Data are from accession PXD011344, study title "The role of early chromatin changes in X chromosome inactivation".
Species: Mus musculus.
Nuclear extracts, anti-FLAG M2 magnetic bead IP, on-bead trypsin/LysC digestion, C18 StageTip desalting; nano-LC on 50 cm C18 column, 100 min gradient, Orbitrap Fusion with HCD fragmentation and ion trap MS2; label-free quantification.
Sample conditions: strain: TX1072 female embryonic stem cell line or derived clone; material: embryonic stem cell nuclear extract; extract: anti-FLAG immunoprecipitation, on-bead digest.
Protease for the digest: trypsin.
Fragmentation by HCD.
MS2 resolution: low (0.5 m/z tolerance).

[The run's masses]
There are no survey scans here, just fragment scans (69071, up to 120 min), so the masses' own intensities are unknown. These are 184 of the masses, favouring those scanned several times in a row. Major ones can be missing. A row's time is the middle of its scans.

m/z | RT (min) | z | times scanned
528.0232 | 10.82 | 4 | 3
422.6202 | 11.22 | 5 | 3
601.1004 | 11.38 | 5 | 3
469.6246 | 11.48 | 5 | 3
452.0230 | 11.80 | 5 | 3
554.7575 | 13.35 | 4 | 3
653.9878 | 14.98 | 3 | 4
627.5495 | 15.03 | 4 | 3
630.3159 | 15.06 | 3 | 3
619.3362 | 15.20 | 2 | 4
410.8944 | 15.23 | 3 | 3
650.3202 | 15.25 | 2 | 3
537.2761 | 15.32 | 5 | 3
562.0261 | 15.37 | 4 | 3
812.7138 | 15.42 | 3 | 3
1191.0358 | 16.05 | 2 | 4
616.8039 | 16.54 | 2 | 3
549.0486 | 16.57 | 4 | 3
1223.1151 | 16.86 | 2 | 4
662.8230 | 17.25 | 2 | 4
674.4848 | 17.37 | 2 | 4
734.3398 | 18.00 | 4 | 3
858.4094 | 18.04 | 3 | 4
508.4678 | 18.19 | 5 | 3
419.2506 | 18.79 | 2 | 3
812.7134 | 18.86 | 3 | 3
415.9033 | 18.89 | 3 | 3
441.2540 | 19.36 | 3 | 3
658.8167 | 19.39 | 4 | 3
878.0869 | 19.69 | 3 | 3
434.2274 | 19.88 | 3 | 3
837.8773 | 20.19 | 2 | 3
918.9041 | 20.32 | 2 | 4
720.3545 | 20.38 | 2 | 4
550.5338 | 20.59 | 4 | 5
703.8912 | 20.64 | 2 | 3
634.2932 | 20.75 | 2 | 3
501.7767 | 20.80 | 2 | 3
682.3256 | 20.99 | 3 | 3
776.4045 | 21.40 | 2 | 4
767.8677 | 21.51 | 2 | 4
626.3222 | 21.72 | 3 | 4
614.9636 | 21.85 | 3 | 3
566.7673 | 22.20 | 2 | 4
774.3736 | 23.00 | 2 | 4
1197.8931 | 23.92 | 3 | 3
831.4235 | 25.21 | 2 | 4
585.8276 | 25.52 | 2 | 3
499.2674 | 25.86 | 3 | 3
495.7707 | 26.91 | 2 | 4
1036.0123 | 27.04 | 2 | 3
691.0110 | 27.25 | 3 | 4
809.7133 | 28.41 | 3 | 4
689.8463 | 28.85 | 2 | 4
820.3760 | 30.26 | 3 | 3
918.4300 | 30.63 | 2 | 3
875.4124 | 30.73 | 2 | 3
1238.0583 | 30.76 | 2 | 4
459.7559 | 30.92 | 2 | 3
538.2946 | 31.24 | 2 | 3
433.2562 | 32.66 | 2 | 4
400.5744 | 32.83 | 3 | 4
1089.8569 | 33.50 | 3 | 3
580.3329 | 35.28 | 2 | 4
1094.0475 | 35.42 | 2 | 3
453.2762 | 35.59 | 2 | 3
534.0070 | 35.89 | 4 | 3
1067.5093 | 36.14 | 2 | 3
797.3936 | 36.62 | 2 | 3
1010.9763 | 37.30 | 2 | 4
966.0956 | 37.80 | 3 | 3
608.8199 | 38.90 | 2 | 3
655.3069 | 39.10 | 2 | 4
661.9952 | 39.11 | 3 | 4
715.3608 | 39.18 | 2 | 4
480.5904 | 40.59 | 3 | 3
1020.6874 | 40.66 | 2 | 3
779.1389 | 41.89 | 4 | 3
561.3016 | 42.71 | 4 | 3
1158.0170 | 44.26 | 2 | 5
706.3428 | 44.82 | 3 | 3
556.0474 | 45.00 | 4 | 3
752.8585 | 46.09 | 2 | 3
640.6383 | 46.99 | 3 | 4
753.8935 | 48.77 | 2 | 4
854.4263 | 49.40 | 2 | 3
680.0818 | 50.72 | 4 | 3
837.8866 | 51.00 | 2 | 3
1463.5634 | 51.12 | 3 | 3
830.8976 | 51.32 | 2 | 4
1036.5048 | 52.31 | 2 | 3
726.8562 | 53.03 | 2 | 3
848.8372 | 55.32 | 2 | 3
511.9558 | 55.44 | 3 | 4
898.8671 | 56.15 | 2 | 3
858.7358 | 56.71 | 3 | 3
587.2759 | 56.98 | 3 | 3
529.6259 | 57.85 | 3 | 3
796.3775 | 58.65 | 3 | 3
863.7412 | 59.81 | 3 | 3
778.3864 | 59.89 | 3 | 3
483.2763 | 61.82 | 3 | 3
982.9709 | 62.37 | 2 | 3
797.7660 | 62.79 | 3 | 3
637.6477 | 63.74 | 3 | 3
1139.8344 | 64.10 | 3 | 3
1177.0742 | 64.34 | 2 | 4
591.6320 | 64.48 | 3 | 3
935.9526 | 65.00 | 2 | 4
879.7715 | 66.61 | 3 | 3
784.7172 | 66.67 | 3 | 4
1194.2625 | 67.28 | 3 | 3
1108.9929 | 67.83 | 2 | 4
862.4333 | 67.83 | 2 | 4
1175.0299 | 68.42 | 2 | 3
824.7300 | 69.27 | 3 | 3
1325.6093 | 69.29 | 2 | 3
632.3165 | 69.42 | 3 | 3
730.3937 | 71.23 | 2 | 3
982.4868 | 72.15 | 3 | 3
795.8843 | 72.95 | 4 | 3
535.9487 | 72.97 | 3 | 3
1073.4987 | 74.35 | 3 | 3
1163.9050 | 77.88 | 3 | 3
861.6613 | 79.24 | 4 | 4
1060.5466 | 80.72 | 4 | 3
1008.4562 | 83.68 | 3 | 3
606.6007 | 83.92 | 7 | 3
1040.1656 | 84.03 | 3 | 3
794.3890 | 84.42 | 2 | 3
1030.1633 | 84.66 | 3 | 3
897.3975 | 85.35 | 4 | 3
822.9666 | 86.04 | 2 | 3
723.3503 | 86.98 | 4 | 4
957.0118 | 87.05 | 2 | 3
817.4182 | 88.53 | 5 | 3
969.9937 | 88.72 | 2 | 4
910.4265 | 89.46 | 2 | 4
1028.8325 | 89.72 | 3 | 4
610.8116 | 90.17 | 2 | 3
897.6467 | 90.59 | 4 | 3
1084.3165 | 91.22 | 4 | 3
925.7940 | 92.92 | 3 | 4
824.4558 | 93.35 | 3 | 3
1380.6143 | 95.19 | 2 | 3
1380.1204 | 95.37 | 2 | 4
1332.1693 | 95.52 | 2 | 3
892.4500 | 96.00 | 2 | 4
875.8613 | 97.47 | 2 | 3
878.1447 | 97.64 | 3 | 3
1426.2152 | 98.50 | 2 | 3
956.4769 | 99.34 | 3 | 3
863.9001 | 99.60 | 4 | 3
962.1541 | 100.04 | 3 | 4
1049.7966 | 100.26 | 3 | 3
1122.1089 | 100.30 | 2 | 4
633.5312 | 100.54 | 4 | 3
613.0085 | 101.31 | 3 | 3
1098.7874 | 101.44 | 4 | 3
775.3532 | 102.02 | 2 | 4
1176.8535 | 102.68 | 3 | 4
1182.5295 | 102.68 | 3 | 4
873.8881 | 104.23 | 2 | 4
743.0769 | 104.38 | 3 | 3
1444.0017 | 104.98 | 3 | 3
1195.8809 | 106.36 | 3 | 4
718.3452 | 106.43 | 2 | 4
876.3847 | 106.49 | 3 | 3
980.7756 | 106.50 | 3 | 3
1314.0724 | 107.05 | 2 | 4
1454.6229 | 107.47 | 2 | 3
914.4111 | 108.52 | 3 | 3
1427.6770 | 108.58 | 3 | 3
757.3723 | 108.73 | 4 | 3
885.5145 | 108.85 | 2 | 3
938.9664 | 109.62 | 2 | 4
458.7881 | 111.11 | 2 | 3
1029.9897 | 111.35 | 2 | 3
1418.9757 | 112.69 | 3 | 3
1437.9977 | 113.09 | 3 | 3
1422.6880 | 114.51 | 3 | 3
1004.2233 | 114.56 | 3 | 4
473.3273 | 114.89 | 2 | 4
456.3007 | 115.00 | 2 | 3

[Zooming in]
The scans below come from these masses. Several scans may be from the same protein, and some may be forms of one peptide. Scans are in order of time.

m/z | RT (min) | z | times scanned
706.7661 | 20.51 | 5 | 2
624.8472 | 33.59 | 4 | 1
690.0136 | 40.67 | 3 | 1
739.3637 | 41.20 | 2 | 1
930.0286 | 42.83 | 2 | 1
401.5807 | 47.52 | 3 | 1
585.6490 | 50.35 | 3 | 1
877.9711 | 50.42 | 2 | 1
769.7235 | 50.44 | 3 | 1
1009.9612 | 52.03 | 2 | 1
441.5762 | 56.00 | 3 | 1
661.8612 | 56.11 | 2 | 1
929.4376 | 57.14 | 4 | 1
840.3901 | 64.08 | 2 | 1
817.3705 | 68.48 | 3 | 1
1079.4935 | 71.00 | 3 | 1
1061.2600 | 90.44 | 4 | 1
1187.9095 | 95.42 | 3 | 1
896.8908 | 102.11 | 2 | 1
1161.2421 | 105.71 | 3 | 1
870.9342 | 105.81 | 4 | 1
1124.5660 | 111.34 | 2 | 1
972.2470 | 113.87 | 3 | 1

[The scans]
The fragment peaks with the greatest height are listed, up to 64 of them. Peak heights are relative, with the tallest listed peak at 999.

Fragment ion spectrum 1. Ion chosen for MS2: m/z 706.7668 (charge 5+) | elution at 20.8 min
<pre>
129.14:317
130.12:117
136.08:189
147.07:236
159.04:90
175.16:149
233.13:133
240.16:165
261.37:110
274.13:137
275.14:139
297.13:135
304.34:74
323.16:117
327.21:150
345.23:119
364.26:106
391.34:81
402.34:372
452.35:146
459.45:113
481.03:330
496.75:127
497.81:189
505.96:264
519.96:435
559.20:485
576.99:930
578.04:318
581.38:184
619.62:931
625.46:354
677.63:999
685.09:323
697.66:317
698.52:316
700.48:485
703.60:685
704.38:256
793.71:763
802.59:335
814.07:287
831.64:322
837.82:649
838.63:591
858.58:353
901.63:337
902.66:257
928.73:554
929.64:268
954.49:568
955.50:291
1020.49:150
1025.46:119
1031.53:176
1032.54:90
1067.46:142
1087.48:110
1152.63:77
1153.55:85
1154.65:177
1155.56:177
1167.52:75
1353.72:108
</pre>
Fragment assignments: 677.63 (y13^2), 619.62 (b16^3), 576.99 (b10^2), 793.71 (y22^3), 837.82 (y16^2), 928.73 (b16^2), 559.20 (y16^3), 519.96 (b9^2), 625.46 (b11^2), 901.63 (b8), 802.59 (b14^2), 481.03 (y9^2), 831.64 (y23^3), 129.14 (y1-H2O), 147.07 (y1), 1031.53 (y10), 240.16 (a3), 1020.49 (b18^2 or b9-H2O), 327.21 (b6^2), 1353.72 (y13), 1032.54 (y10 M+1), 1152.63 (b10)
Top candidate: GPLRQTFTHNPLLQHDPSHPPKAPNSNNSSIK
Posterior probability: 99%

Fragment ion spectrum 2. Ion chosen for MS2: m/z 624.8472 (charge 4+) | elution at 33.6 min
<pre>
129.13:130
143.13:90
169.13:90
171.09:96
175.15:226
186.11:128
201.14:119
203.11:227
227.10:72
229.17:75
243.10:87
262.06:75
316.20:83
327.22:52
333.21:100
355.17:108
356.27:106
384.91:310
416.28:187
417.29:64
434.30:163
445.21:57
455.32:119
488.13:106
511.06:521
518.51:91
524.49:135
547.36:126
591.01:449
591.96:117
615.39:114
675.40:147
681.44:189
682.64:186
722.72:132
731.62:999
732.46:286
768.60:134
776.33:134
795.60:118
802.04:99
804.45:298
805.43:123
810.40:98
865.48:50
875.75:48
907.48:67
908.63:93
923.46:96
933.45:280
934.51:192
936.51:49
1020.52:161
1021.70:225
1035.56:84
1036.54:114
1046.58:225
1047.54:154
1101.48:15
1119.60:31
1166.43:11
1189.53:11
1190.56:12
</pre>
Fragment assignments: 731.62 (y13^2), 591.01 (y10^2), 384.91 (y6^2), 175.15 (y1), 1021.70 (y18^2), 681.44 (b7), 776.33 (y21^3), 768.60 (y6), 455.32 (b5), 795.60 (y14^2), 488.13 (y13^3), 171.09 (b2), 908.63 (y16^2), 518.51 (b10^2), 143.13 (a2), 1035.56 (b10), 907.48 (b9)
Top candidate: VAGKVPEPEQPALPSLDPSRRPR
Posterior probability: 99%

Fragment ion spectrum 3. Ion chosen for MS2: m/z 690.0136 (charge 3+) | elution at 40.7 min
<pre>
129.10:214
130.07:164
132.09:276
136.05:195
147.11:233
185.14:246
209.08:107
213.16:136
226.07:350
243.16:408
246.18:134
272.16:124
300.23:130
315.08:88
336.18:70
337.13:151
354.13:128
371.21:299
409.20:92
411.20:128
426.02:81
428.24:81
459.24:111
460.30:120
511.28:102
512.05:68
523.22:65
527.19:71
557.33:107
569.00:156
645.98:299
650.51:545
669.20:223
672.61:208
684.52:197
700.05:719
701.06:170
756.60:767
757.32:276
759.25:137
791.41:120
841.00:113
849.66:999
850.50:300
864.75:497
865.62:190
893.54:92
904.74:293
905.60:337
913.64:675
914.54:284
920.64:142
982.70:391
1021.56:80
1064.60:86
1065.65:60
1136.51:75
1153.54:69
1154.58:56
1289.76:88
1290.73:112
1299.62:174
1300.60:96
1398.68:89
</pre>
Fragment assignments: 849.66 (y13^2), 756.60 (y12^2), 700.05 (y11^2), 913.64 (y14^2), 650.51 (y10^2), 243.16 (b2), 226.07 (b2-NH3), 371.21 (b3), 147.11 (y1), 129.10 (y1-H2O), 136.05 (Imm-Y), 1299.62 (y10), 569.00 (y9^2), 246.18 (y2), 354.13 (b3-NH3), 557.33 (b4), 511.28 (y8^2), 1300.60 (y10 M+1), 893.54 (y7), 409.20 (y3), 1398.68 (y11), 1021.56 (y8), 1136.51 (y9)
Top candidate: NQQWLVYDQQREAYVK
Posterior probability: 99%

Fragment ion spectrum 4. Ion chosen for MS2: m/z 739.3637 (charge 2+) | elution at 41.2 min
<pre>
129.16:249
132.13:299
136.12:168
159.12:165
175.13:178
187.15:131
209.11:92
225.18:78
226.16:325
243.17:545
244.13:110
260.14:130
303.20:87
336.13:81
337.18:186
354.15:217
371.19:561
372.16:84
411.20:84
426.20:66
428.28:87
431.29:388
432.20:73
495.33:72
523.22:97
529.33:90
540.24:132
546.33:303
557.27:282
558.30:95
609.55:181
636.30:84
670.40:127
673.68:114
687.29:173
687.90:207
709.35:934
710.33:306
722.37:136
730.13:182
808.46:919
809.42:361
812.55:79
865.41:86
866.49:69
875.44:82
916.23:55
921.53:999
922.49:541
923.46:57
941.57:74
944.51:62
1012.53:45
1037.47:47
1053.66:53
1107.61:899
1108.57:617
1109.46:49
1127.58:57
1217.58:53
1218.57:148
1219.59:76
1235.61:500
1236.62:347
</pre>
Compared with scan 3, the neutral mass is about 590.31 Da lighter. Shared peaks include scan 3's b2, b3 and b4. Moved by the same mass: that scan's y7 to 303.20 (y2 here), y8 to 431.29 (y3 here), y9 to 546.33 (y4 here), y10 to 709.35 (y5 here), y11 to 808.46 (y6 here).
Fragment assignments: 921.53 (y7), 709.35 (y5), 808.46 (y6), 1107.61 (y8), 1108.57 (y8 M+1), 371.19 (b3), 243.17 (b2), 922.49 (y7 M+1), 1235.61 (y9), 431.29 (y3), 809.42 (y6 M+1), 1236.62 (y9 M+1), 226.16 (b2-NH3), 710.33 (y5 M+1), 546.33 (y4), 557.27 (b4), 354.15 (b3-NH3), 609.55 (y9-H2O^2), 175.13 (y1), 136.12 (Imm-Y), 159.12 (Imm-W), 1218.57 (y9-NH3), 540.24 (b4-NH3), 670.40 (b5), 558.30 (b4 M+1), 529.33 (a4 or y4-NH3), 303.20 (y2), 372.16 (b3 M+1), 225.18 (b2-H2O), 1219.59 (y9-NH3 M+1), 432.20 (y3 M+1), 1217.58 (y9-H2O)
Top candidate: NQQWLVYDQQR
Posterior probability: 99%

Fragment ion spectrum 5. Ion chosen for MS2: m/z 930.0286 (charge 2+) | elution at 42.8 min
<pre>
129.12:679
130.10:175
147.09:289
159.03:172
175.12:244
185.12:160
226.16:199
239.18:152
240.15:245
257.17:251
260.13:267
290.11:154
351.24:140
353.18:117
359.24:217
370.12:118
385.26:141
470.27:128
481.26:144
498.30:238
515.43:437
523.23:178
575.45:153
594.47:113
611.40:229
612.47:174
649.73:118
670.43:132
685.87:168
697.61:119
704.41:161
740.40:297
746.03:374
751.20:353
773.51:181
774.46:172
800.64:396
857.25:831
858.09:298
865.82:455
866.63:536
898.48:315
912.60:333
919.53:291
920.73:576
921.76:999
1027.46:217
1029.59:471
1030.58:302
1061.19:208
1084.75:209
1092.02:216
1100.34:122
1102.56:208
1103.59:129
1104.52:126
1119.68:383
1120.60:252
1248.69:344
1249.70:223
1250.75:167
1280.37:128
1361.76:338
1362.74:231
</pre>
Fragment assignments: 857.25 (b15^2 or y15-H2O^2), 129.12 (y1-H2O), 920.73 (precursor-H2O^2), 865.82 (y15^2), 800.64 (b14^2), 1119.68 (y10), 751.20 (b13^2), 1248.69 (y11), 1361.76 (y12), 740.40 (b6), 919.53 (y8), 147.09 (y1), 260.13 (y2), 1120.60 (y10 M+1), 257.17 (b2), 240.15 (b2-NH3), 498.30 (b4), 1362.74 (y12 M+1), 611.40 (b5), 1249.70 (y11 M+1), 1027.46 (b9), 359.24 (y3), 1102.56 (y10-NH3), 704.41 (y6), 575.45 (y5), 239.18 (b2-H2O), 481.26 (b4-NH3), 385.26 (b3), 1103.59 (y10-NH3 M+1), 470.27 (a4), 594.47 (b5-NH3)
Top candidate: KQQLLESLSKETDVLK
Posterior probability: 99%

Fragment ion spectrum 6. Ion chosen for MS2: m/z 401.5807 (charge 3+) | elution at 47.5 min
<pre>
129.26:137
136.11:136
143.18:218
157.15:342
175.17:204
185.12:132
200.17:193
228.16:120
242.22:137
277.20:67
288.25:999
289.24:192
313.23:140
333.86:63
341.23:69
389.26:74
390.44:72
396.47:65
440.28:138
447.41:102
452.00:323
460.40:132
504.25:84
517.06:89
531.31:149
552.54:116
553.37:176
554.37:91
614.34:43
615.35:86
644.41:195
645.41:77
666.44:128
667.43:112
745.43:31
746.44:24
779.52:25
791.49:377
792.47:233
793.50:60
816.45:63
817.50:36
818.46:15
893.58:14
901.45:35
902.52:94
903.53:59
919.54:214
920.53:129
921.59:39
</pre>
Fragment assignments: 288.25 (y2), 791.49 (y6), 157.15 (y1-H2O), 792.47 (y6 M+1), 919.54 (y7), 175.17 (y1), 644.41 (y5), 531.31 (y4), 460.40 (y7^2), 920.53 (y7 M+1), 552.54 (y9^2), 902.52 (y7-NH3), 517.06 (y8^2), 645.41 (y5 M+1), 396.47 (y6^2), 903.53 (y7-NH3 M+1), 901.45 (y7-H2O)
Top candidate: VAIQFLKDIR
Posterior probability: 99%

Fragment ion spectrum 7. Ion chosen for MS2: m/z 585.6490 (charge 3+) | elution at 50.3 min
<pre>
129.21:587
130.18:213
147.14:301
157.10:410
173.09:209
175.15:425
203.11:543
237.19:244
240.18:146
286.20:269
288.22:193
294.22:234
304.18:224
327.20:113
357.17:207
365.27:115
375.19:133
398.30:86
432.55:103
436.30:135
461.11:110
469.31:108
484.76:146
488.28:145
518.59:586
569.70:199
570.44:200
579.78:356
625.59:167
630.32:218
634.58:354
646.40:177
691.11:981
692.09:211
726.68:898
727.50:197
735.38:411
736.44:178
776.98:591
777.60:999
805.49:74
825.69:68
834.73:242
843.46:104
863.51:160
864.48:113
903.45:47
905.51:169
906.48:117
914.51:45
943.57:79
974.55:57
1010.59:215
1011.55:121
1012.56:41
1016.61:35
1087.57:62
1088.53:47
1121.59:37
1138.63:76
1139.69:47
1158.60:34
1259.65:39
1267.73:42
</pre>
Fragment assignments: 691.11 (y12^2), 726.68 (y13^2), 776.98 (y14^2), 129.21 (y1-H2O), 518.59 (y14^3), 203.11 (b2), 175.15 (a2), 735.38 (y7), 579.78 (precursor-H2O^3), 634.58 (y11^2), 147.14 (y1), 286.20 (b3-H2O), 834.73 (y15^2), 294.22 (y2), 304.18 (b3), 1010.59 (y9), 357.17 (b4-H2O), 569.70 (y10^2), 736.44 (y7 M+1), 625.59 (y11-H2O^2), 863.51 (y8), 484.76 (y13^3), 488.28 (b5), 436.30 (y4), 375.19 (b4), 1011.55 (y9 M+1), 365.27 (y3), 864.48 (y8 M+1), 461.11 (y12^3), 432.55 (y8^2), 1138.63 (y10), 825.69 (y15-H2O^2), 1139.69 (y10 M+1), 1267.73 (y11), 1121.59 (y10-NH3)
Top candidate: SDTALEKFKGEIAAFK
Posterior probability: 99%

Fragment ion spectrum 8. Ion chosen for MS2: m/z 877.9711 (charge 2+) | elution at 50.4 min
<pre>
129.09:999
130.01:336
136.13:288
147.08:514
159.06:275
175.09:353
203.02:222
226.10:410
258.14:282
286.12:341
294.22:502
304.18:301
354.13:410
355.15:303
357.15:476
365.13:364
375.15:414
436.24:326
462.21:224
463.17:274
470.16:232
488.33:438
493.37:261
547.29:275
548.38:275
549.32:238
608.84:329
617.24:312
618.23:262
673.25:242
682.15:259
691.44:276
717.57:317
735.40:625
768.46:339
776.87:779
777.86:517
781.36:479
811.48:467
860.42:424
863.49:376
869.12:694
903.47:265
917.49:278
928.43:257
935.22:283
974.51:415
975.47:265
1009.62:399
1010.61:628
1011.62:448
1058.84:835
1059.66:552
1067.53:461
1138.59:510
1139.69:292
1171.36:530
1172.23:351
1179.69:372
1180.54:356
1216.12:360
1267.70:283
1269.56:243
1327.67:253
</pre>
Same neutral mass as scan 7, at another charge and at about the same time. Shared peaks include scan 7's y3, y4, y7, y8, y9, y10, y11 and y14^2.
Fragment assignments: 129.09 (y1-H2O), 776.87 (y14^2), 869.12 (precursor-H2O^2), 1010.61 (y9), 735.40 (y7), 147.08 (y1), 1138.59 (y10), 294.22 (y2), 357.15 (b4-H2O), 1011.62 (y9 M+1), 488.33 (b5), 375.15 (b4), 863.49 (y8), 365.13 (y3), 175.09 (a2), 286.12 (b3-H2O), 436.24 (y4), 617.24 (b6), 304.18 (b3), 1139.69 (y10 M+1), 1267.70 (y11), 549.32 (y5), 470.16 (b5-H2O), 203.02 (b2)
Top candidate: SDTALEKFKGEIAAFK
Posterior probability: 99%

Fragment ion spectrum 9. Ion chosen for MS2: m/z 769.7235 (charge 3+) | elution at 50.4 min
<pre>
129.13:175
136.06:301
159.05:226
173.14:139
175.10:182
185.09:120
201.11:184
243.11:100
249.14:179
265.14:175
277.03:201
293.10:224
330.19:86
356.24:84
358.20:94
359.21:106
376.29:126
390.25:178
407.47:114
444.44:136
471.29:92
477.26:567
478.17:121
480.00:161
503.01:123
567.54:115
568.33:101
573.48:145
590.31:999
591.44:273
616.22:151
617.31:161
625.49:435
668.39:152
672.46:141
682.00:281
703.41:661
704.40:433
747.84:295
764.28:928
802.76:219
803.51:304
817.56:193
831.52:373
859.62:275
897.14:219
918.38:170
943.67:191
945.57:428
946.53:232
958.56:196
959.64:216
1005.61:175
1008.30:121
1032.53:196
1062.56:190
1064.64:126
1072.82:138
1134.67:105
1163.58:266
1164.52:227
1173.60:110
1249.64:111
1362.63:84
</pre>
Fragment assignments: 590.31 (y5), 703.41 (y6), 477.26 (y4), 625.49 (b10^2), 945.57 (y8), 831.52 (y7), 136.06 (Imm-Y), 682.00 (b11^2), 859.62 (b14^2), 591.44 (y5 M+1), 946.53 (y8 M+1), 293.10 (b2), 802.76 (b13^2), 959.64 (b16^2), 943.67 (y16^2), 175.10 (y1), 390.25 (y3), 1005.61 (b8), 265.14 (a2), 1072.82 (y18^2), 1008.30 (y17^2), 478.17 (y4 M+1), 1249.64 (b10), 1173.60 (y10), 1134.67 (b9), 1362.63 (b11)
Top candidate: YEEARKEVEDLNQLLSSQR
Posterior probability: 99%

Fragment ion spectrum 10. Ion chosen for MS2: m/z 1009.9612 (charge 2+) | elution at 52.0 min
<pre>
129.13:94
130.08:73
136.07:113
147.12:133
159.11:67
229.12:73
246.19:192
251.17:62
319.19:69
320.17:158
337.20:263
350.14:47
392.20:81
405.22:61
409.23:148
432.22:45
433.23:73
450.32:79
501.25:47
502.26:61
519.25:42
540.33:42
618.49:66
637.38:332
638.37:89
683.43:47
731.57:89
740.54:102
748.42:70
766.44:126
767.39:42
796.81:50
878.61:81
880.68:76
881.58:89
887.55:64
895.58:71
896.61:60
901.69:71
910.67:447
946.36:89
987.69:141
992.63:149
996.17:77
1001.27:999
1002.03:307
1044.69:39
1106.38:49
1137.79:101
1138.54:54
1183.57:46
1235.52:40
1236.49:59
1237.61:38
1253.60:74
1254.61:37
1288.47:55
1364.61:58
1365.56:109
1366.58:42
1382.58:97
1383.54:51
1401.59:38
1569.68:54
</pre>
Fragment assignments: 1001.27 (precursor-H2O^2), 910.67 (y8), 637.38 (y5), 246.19 (b3), 409.23 (b4 or y3), 766.44 (b7), 136.07 (Imm-Y), 1365.56 (b13-NH3), 740.54 (y6), 1382.58 (b13), 881.58 (b8), 638.37 (y5 M+1), 392.20 (y3-NH3 or b4-NH3), 878.61 (y15-H2O^2), 1253.60 (y11), 748.42 (b7-H2O), 887.55 (y15^2), 1236.49 (y11-NH3), 1364.61 (b13-H2O), 1383.54 (b13 M+1), 767.39 (b7 M+1), 1366.58 (b13-NH3 M+1), 1235.52 (y11-H2O), 1237.61 (y11-NH3 M+1), 1254.61 (y11 M+1)
Top candidate: GSTYSNRDIDGLCLDFSR
Posterior probability: 90%

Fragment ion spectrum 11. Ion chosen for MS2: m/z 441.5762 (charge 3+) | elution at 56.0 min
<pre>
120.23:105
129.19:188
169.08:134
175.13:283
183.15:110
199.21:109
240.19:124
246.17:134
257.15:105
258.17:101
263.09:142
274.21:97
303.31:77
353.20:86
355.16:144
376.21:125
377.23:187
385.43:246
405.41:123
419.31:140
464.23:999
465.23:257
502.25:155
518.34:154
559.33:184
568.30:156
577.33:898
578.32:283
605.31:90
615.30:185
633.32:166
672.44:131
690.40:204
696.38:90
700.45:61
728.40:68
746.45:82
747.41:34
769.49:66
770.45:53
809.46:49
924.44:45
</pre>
Fragment assignments: 464.23 (y4), 577.33 (y5), 175.13 (y1), 578.32 (y5 M+1), 465.23 (y4 M+1), 690.40 (y6), 377.23 (y3), 615.30 (b5-H2O), 559.33 (y5-H2O), 633.32 (b5), 502.25 (b4-H2O), 355.16 (b3-H2O), 672.44 (y6-H2O), 240.19 (b2-H2O), 257.15 (y2-NH3), 120.23 (Imm-F), 274.21 (y2), 746.45 (b6), 728.40 (b6-H2O), 747.41 (b6 M+1)
Top candidate: EKDFIILSCVR
Posterior probability: 99%

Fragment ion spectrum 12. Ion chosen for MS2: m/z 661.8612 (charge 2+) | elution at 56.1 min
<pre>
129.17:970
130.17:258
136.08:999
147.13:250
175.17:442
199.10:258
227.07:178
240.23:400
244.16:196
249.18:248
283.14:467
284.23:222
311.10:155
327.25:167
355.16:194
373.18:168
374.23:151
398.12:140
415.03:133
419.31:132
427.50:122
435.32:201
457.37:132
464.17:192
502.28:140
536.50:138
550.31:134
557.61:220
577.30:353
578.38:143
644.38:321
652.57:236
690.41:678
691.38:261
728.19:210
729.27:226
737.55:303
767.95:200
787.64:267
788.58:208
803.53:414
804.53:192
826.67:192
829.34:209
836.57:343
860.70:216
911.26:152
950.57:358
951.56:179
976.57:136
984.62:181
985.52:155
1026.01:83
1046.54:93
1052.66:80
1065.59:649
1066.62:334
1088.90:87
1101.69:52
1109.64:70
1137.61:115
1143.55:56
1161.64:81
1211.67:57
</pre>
Same neutral mass as scan 11, in a different charge state and at about the same time. Shared peaks include scan 11's y1, y4, y5 and y6.
Fragment assignments: 690.41 (y6), 1065.59 (y9), 175.17 (y1), 803.53 (y7), 240.23 (b2-H2O), 950.57 (y8), 577.30 (y5), 1066.62 (y9 M+1), 691.38 (y6 M+1), 355.16 (b3-H2O), 464.17 (y4), 804.53 (y7 M+1), 951.56 (y8 M+1), 373.18 (b3), 578.38 (y5 M+1), 502.28 (b4-H2O)
Top candidate: EKDFIILSCVR
Posterior probability: 99%

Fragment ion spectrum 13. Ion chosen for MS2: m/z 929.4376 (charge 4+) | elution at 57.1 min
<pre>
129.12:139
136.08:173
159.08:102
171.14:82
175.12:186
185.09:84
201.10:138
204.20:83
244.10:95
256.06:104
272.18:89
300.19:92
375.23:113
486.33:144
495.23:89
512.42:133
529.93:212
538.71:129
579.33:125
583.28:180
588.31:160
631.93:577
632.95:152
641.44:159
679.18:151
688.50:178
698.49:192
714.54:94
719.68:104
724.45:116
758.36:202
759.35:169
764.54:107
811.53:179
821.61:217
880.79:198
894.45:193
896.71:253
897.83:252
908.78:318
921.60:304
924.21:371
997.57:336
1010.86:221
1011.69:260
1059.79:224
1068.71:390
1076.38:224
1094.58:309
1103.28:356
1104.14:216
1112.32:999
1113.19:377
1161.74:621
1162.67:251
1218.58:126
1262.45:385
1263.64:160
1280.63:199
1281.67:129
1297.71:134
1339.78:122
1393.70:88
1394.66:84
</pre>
Fragment assignments: 1112.32 (y20^2), 1161.74 (y21^2), 1068.71 (y19^2), 1103.28 (y20-H2O^2), 997.57 (y9), 1094.58 (b10), 1010.86 (y18^2), 821.61 (y15^2), 1280.63 (b12), 698.49 (y6), 175.12 (y1), 583.28 (y5), 811.53 (y7), 136.08 (Imm-Y), 1297.71 (y12), 512.42 (y4), 1281.67 (b12 M+1), 1218.58 (y22^2), 375.23 (y3), 300.19 (b3-H2O), 495.23 (y4-NH3 or b9-H2O^2), 1393.70 (b13), 1394.66 (b13 M+1), 185.09 (b2-H2O)
Top candidate: TTDRSEESTSVSLVSDTDYDTQNSVSVLDAHTVR
Posterior probability: 90%

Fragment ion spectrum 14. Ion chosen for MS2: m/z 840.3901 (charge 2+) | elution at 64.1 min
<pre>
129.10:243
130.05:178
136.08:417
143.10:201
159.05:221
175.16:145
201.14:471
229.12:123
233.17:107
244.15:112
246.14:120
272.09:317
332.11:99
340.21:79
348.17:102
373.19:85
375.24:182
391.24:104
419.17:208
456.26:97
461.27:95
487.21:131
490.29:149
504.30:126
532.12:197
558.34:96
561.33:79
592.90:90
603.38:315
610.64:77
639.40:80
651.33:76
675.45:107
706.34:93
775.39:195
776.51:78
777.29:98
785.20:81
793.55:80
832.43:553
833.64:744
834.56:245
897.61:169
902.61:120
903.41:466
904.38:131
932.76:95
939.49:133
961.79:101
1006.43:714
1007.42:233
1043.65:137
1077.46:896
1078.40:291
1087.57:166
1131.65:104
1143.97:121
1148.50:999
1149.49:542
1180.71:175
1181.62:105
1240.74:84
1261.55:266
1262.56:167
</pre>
Fragment assignments: 1148.50 (y12), 1077.46 (y11), 1006.43 (y10), 832.43 (y8), 1149.49 (y12 M+1), 903.41 (y9), 272.09 (b3), 603.38 (y5 or b6), 1078.40 (y11 M+1), 1261.55 (y13), 1007.42 (y10 M+1), 419.17 (b4), 143.10 (b2), 775.39 (y7), 375.24 (y3), 1262.56 (y13 M+1), 490.29 (y4), 175.16 (y1), 904.38 (y9 M+1), 504.30 (a5), 229.12 (y2-NH3), 246.14 (y2), 244.15 (a3), 391.24 (a4), 777.29 (b8), 776.51 (y7 M+1)
Top candidate: AAEFLAACAGGDLDEAR
Posterior probability: 99%

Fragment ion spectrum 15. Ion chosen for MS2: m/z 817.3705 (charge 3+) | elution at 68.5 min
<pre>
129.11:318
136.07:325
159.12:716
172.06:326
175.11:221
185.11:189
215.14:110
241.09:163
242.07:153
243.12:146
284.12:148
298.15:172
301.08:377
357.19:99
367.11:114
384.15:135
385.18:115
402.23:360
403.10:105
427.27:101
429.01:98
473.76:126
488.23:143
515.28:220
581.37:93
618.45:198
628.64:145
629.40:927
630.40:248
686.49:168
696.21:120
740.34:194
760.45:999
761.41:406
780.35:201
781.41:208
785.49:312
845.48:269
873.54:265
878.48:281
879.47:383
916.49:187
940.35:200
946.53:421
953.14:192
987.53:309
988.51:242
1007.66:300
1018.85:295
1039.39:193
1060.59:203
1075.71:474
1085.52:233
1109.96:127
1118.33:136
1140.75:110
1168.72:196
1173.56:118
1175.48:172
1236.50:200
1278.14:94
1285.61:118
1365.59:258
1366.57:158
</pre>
Fragment assignments: 760.45 (y6), 629.40 (y5), 159.12 (Imm-W), 1075.71 (y18^2), 946.53 (y7), 761.41 (y6 M+1), 301.08 (b3), 402.23 (y3), 172.06 (b2), 136.07 (Imm-Y), 1365.59 (y11), 630.40 (y5 M+1), 1085.52 (b10), 175.11 (y1), 515.28 (y4), 1060.59 (y8), 780.35 (y13-H2O^2), 1168.72 (y20^2), 1175.48 (y9), 1366.57 (y11 M+1), 284.12 (b3-NH3), 384.15 (b4-H2O or y3-H2O), 473.76 (y7^2), 696.21 (b13^2), 403.10 (y3 M+1)
Top candidate: NGETYNGHLVSCDNWMNINLR
Posterior probability: 99%

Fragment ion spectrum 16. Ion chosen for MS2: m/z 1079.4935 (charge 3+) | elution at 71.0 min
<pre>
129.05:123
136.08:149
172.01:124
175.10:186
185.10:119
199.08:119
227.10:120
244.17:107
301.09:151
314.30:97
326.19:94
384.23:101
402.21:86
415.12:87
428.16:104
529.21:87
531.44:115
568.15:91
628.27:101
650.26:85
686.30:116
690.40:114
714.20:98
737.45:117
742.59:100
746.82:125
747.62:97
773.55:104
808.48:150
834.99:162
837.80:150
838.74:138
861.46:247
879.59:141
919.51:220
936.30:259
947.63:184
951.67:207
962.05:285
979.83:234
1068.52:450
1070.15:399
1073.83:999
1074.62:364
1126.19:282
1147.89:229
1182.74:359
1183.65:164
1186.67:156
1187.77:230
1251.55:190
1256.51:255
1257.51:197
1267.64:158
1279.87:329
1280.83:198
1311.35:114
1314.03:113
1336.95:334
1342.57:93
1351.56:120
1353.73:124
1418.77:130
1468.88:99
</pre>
Fragment assignments: 1073.83 (precursor-H2O^3), 1068.52 (b10-NH3), 1182.74 (y20^2), 1336.95 (y23^2), 1279.87 (y22^2), 1126.19 (y19^2), 979.83 (y25^3), 919.51 (b16^2), 1251.55 (y21^2), 175.10 (y1), 1267.64 (y11-H2O), 301.09 (b3), 136.08 (Imm-Y), 172.01 (b2), 227.10 (y2-NH3), 244.17 (y2), 384.23 (b4-H2O), 1468.88 (y25^2), 402.21 (b4)
Top candidate: NGETYNGHLVSCDNWM[+15.9949]NINLREVICTS[-18.0106]R
Posterior probability: 25%
Runners-up: something unlisted, 75%

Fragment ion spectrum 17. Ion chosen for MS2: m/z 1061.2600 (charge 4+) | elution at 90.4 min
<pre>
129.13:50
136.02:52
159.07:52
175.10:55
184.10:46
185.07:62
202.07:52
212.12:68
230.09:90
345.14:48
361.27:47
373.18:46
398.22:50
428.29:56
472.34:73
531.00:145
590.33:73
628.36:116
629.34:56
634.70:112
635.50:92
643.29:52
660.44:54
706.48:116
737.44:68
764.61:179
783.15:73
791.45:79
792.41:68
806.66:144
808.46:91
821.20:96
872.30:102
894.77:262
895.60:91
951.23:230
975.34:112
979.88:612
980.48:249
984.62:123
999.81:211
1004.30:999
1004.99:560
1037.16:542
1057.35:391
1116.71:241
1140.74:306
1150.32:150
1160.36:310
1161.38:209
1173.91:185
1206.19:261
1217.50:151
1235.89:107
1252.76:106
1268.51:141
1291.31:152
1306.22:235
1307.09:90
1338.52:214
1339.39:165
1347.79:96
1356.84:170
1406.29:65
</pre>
Fragment assignments: 1037.16 (precursor-H3PO4^4), 1160.36 (y21^2), 894.77 (y16^2), 1206.19 (y32^3), 1116.71 (y20^2), 1306.22 (y34^3), 951.23 (y17^2 or a8), 764.61 (y14^2), 1356.84 (b36^3), 531.00 (y9^2), 984.62 (y26^3), 1252.76 (b22-H3PO4^2), 821.20 (y15^2), 1347.79 (y24^2), 230.09 (b2), 212.12 (b2-H2O), 428.29 (y3), 175.10 (y1), 202.07 (a2), 159.07 (Imm-W)
Top candidate: NDPNWANS[+79.9663]PSKEKDFLSCDLIFLGSDAHPPLLPDRPR
Posterior probability: 60%
Runners-up: NDPNWANSPS[+79.9663]KEKDFLSCDLIFLGSDAHPPLLPDRPR, 10%; NDPNWANSPSKEKDFLS[+79.9663]CDLIFLGSDAHPPLLPDRPR, 5%; something unlisted, 25%

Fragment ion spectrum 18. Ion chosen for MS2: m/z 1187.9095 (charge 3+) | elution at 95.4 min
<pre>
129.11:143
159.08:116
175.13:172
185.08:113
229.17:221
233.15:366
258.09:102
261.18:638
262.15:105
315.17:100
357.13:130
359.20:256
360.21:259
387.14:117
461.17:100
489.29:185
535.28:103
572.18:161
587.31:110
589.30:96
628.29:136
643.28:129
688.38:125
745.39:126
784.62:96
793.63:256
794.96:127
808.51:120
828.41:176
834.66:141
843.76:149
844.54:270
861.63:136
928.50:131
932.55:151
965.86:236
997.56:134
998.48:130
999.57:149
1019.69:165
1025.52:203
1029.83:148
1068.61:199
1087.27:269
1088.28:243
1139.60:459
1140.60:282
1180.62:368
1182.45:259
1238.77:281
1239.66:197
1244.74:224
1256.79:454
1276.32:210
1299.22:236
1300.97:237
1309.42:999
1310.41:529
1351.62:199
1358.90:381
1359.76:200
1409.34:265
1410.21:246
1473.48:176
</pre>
Fragment assignments: none made
Top candidate: none found

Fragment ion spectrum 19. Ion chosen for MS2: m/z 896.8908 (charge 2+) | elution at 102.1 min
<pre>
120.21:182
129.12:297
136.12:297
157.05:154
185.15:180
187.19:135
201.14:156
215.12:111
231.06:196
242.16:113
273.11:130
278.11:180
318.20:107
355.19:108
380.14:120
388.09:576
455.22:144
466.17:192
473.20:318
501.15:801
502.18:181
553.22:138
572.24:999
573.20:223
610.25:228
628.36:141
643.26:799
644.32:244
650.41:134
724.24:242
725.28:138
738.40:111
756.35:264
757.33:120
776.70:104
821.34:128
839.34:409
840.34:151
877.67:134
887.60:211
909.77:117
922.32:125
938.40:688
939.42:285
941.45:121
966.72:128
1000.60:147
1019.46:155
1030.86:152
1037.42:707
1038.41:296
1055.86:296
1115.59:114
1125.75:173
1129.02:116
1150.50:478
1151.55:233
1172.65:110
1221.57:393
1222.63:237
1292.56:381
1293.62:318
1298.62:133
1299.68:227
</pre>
Fragment assignments: none made
Top candidate: no confident match

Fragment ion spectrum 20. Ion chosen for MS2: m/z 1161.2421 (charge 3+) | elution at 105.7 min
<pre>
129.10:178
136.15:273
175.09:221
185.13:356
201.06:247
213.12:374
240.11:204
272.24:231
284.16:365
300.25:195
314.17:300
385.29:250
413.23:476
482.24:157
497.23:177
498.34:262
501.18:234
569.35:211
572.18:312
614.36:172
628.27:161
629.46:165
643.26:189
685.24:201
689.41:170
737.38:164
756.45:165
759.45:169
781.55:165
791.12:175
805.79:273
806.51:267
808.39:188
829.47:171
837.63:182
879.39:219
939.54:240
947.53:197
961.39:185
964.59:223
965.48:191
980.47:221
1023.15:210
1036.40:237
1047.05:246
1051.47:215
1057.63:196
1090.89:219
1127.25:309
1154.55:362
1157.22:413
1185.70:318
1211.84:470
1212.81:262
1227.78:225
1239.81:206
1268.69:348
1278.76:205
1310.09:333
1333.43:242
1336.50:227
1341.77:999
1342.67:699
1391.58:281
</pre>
Fragment assignments: 1341.77 (y24^2), 413.23 (b4), 1211.84 (y22^2), 213.12 (b2), 284.16 (b3), 1154.55 (y21^2), 185.13 (a2), 1268.69 (y23^2), 1391.58 (y25^2), 136.15 (Imm-Y), 806.51 (y15^2), 498.34 (a5), 272.24 (y2), 175.09 (y1), 1090.89 (y30^3), 497.23 (y4), 756.45 (y7), 781.55 (b8-H2O)
Top candidate: LVAEISSVFLDCLYTTDPVTQGNQMN[+0.9840]GSPKPR
Posterior probability: 65%
Runners-up: LVAEISSVFLDCLYTTDPVTQ[+0.9840]GNQMNGSPKPR, 10%; LVAEISSVFLDCLYTTDPVTQGNQMNGSPKPR at M+1, 10%; something unlisted, 15%

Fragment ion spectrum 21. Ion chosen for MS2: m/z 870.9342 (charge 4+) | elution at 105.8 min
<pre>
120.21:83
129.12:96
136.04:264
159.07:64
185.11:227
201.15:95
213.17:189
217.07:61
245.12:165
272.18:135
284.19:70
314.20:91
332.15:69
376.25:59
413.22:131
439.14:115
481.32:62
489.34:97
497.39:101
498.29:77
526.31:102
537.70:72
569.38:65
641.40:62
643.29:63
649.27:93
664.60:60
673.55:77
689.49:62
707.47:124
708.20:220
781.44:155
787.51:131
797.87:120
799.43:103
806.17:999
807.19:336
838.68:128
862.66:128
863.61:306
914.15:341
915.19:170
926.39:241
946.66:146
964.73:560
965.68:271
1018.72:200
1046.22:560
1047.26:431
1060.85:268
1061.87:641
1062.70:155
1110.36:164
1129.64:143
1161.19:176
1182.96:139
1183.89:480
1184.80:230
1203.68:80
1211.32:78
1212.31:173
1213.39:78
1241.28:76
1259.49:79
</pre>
Fragment assignments: 806.17 (y15^2), 964.73 (y18^2), 1046.22 (y19^2), 914.15 (y17^2), 863.61 (y16^2), 136.04 (Imm-Y), 185.11 (a2), 708.20 (y13^2), 213.17 (b2), 781.44 (b8-H2O), 946.66 (b9), 272.18 (y2), 413.22 (b4), 799.43 (b8), 526.31 (b5), 497.39 (y4), 120.21 (Imm-F), 284.19 (b3), 641.40 (y6)
Top candidate: LVAEISSVFLDCLYTTDPVTQGNQMNGSPKPR
Posterior probability: 99%

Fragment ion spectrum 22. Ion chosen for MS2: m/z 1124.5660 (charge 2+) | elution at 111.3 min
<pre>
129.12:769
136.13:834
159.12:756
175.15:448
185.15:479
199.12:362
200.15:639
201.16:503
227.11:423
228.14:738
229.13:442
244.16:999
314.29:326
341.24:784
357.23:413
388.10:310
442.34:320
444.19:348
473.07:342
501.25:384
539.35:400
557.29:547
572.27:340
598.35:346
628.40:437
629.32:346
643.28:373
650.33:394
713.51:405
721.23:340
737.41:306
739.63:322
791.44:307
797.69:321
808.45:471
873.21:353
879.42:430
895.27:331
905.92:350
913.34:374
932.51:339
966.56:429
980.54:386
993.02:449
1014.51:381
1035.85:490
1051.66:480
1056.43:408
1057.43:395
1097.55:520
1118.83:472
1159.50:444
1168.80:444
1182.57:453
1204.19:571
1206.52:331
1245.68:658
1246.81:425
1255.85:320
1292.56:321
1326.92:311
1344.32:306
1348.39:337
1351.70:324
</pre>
Fragment assignments: 244.16 (y2), 341.24 (b3), 129.12 (y1-H2O), 228.14 (b2), 1245.68 (y11), 200.15 (a2), 557.29 (b5), 1246.81 (y11 M+1), 357.23 (y3), 713.51 (y6), 1014.51 (y9), 598.35 (y5), 442.34 (b4)
Top candidate: NLITDICTEQCTLSDQLLPK
Posterior probability: 99%

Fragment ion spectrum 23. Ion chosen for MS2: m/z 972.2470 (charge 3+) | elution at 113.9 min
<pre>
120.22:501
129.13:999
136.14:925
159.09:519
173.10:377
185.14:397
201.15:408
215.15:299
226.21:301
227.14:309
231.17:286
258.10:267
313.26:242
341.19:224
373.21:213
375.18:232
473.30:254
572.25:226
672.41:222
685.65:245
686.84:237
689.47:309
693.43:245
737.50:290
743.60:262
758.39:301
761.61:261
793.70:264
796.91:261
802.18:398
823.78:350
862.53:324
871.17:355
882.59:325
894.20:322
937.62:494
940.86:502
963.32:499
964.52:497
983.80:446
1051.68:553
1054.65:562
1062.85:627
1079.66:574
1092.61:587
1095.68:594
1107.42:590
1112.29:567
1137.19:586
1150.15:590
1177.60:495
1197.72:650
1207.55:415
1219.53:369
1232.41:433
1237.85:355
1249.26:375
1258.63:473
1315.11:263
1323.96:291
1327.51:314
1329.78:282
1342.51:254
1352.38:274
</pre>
Fragment assignments: none made
Top candidate: unknown

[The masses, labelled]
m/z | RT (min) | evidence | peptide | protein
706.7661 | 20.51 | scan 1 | GPLRQTFTHNPLLQHDPSHPPKAPNSNNSSIK | Oxa1l
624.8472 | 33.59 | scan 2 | VAGKVPEPEQPALPSLDPSRRPR | Ppp1r12c
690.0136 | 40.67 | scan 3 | NQQWLVYDQQREAYVK | Cep55
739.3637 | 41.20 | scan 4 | NQQWLVYDQQR | Cep55
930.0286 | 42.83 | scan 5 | KQQLLESLSKETDVLK | Cep55
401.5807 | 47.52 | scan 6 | VAIQFLKDIR | Sgpl1
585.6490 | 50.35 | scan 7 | SDTALEKFKGEIAAFK | Cep55
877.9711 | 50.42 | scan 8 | SDTALEKFKGEIAAFK | Cep55
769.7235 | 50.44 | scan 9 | YEEARKEVEDLNQLLSSQR | Cep55
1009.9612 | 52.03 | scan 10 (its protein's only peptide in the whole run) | GSTYSNRDIDGLCLDFSR | Helz2 (rests on one peptide)
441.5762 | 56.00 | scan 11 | EKDFIILSCVR | Upf1
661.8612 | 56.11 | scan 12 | EKDFIILSCVR | Upf1
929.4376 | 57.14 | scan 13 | TTDRSEESTSVSLVSDTDYDTQNSVSVLDAHTVR | Brca1
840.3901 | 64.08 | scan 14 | AAEFLAACAGGDLDEAR | Ppp1r12c
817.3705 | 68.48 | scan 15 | NGETYNGHLVSCDNWMNINLR | Lsm4
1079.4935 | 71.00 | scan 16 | NGETYNGHLVSCDNWM[+15.9949]NINLREVICTS[-18.0106]R (only a guess) | Lsm4, if the peptide is right
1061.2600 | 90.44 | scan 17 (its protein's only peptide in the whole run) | NDPNWANS[+79.9663]PSKEKDFLSCDLIFLGSDAHPPLLPDRPR (uncertain) | Gjb5, if the peptide is right (rests on one peptide)
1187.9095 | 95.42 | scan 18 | unknown | -
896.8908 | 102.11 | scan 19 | unknown | -
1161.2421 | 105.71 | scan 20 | LVAEISSVFLDCLYTTDPVTQGNQMN[+0.9840]GSPKPR (modification uncertain) | Sgpl1
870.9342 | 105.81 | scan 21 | LVAEISSVFLDCLYTTDPVTQGNQMNGSPKPR | Sgpl1
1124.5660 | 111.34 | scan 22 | NLITDICTEQCTLSDQLLPK | Nckap1
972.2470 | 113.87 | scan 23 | unknown | -

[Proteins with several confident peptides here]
- Scans 2 and 14: 2 peptides of Protein phosphatase 1 regulatory subunit 12C (Ppp1r12c, Q3UMT1). These scans cover residues 54-70 and 574-596 of its 782 residues.
- Scans 3, 4, 5, 7, 8 and 9: 5 peptides of Centrosomal protein of 55 kDa (Cep55, Q8BT07). These scans cover residues 23-38, 114-129, 181-196 and 268-286 of its 462 residues.
- Scans 6, 20 and 21: 2 peptides of Sphingosine-1-phosphate lyase 1 (Sgpl1, Q8R0X7). These scans cover residues 496-505 and 537-568 of its 568 residues.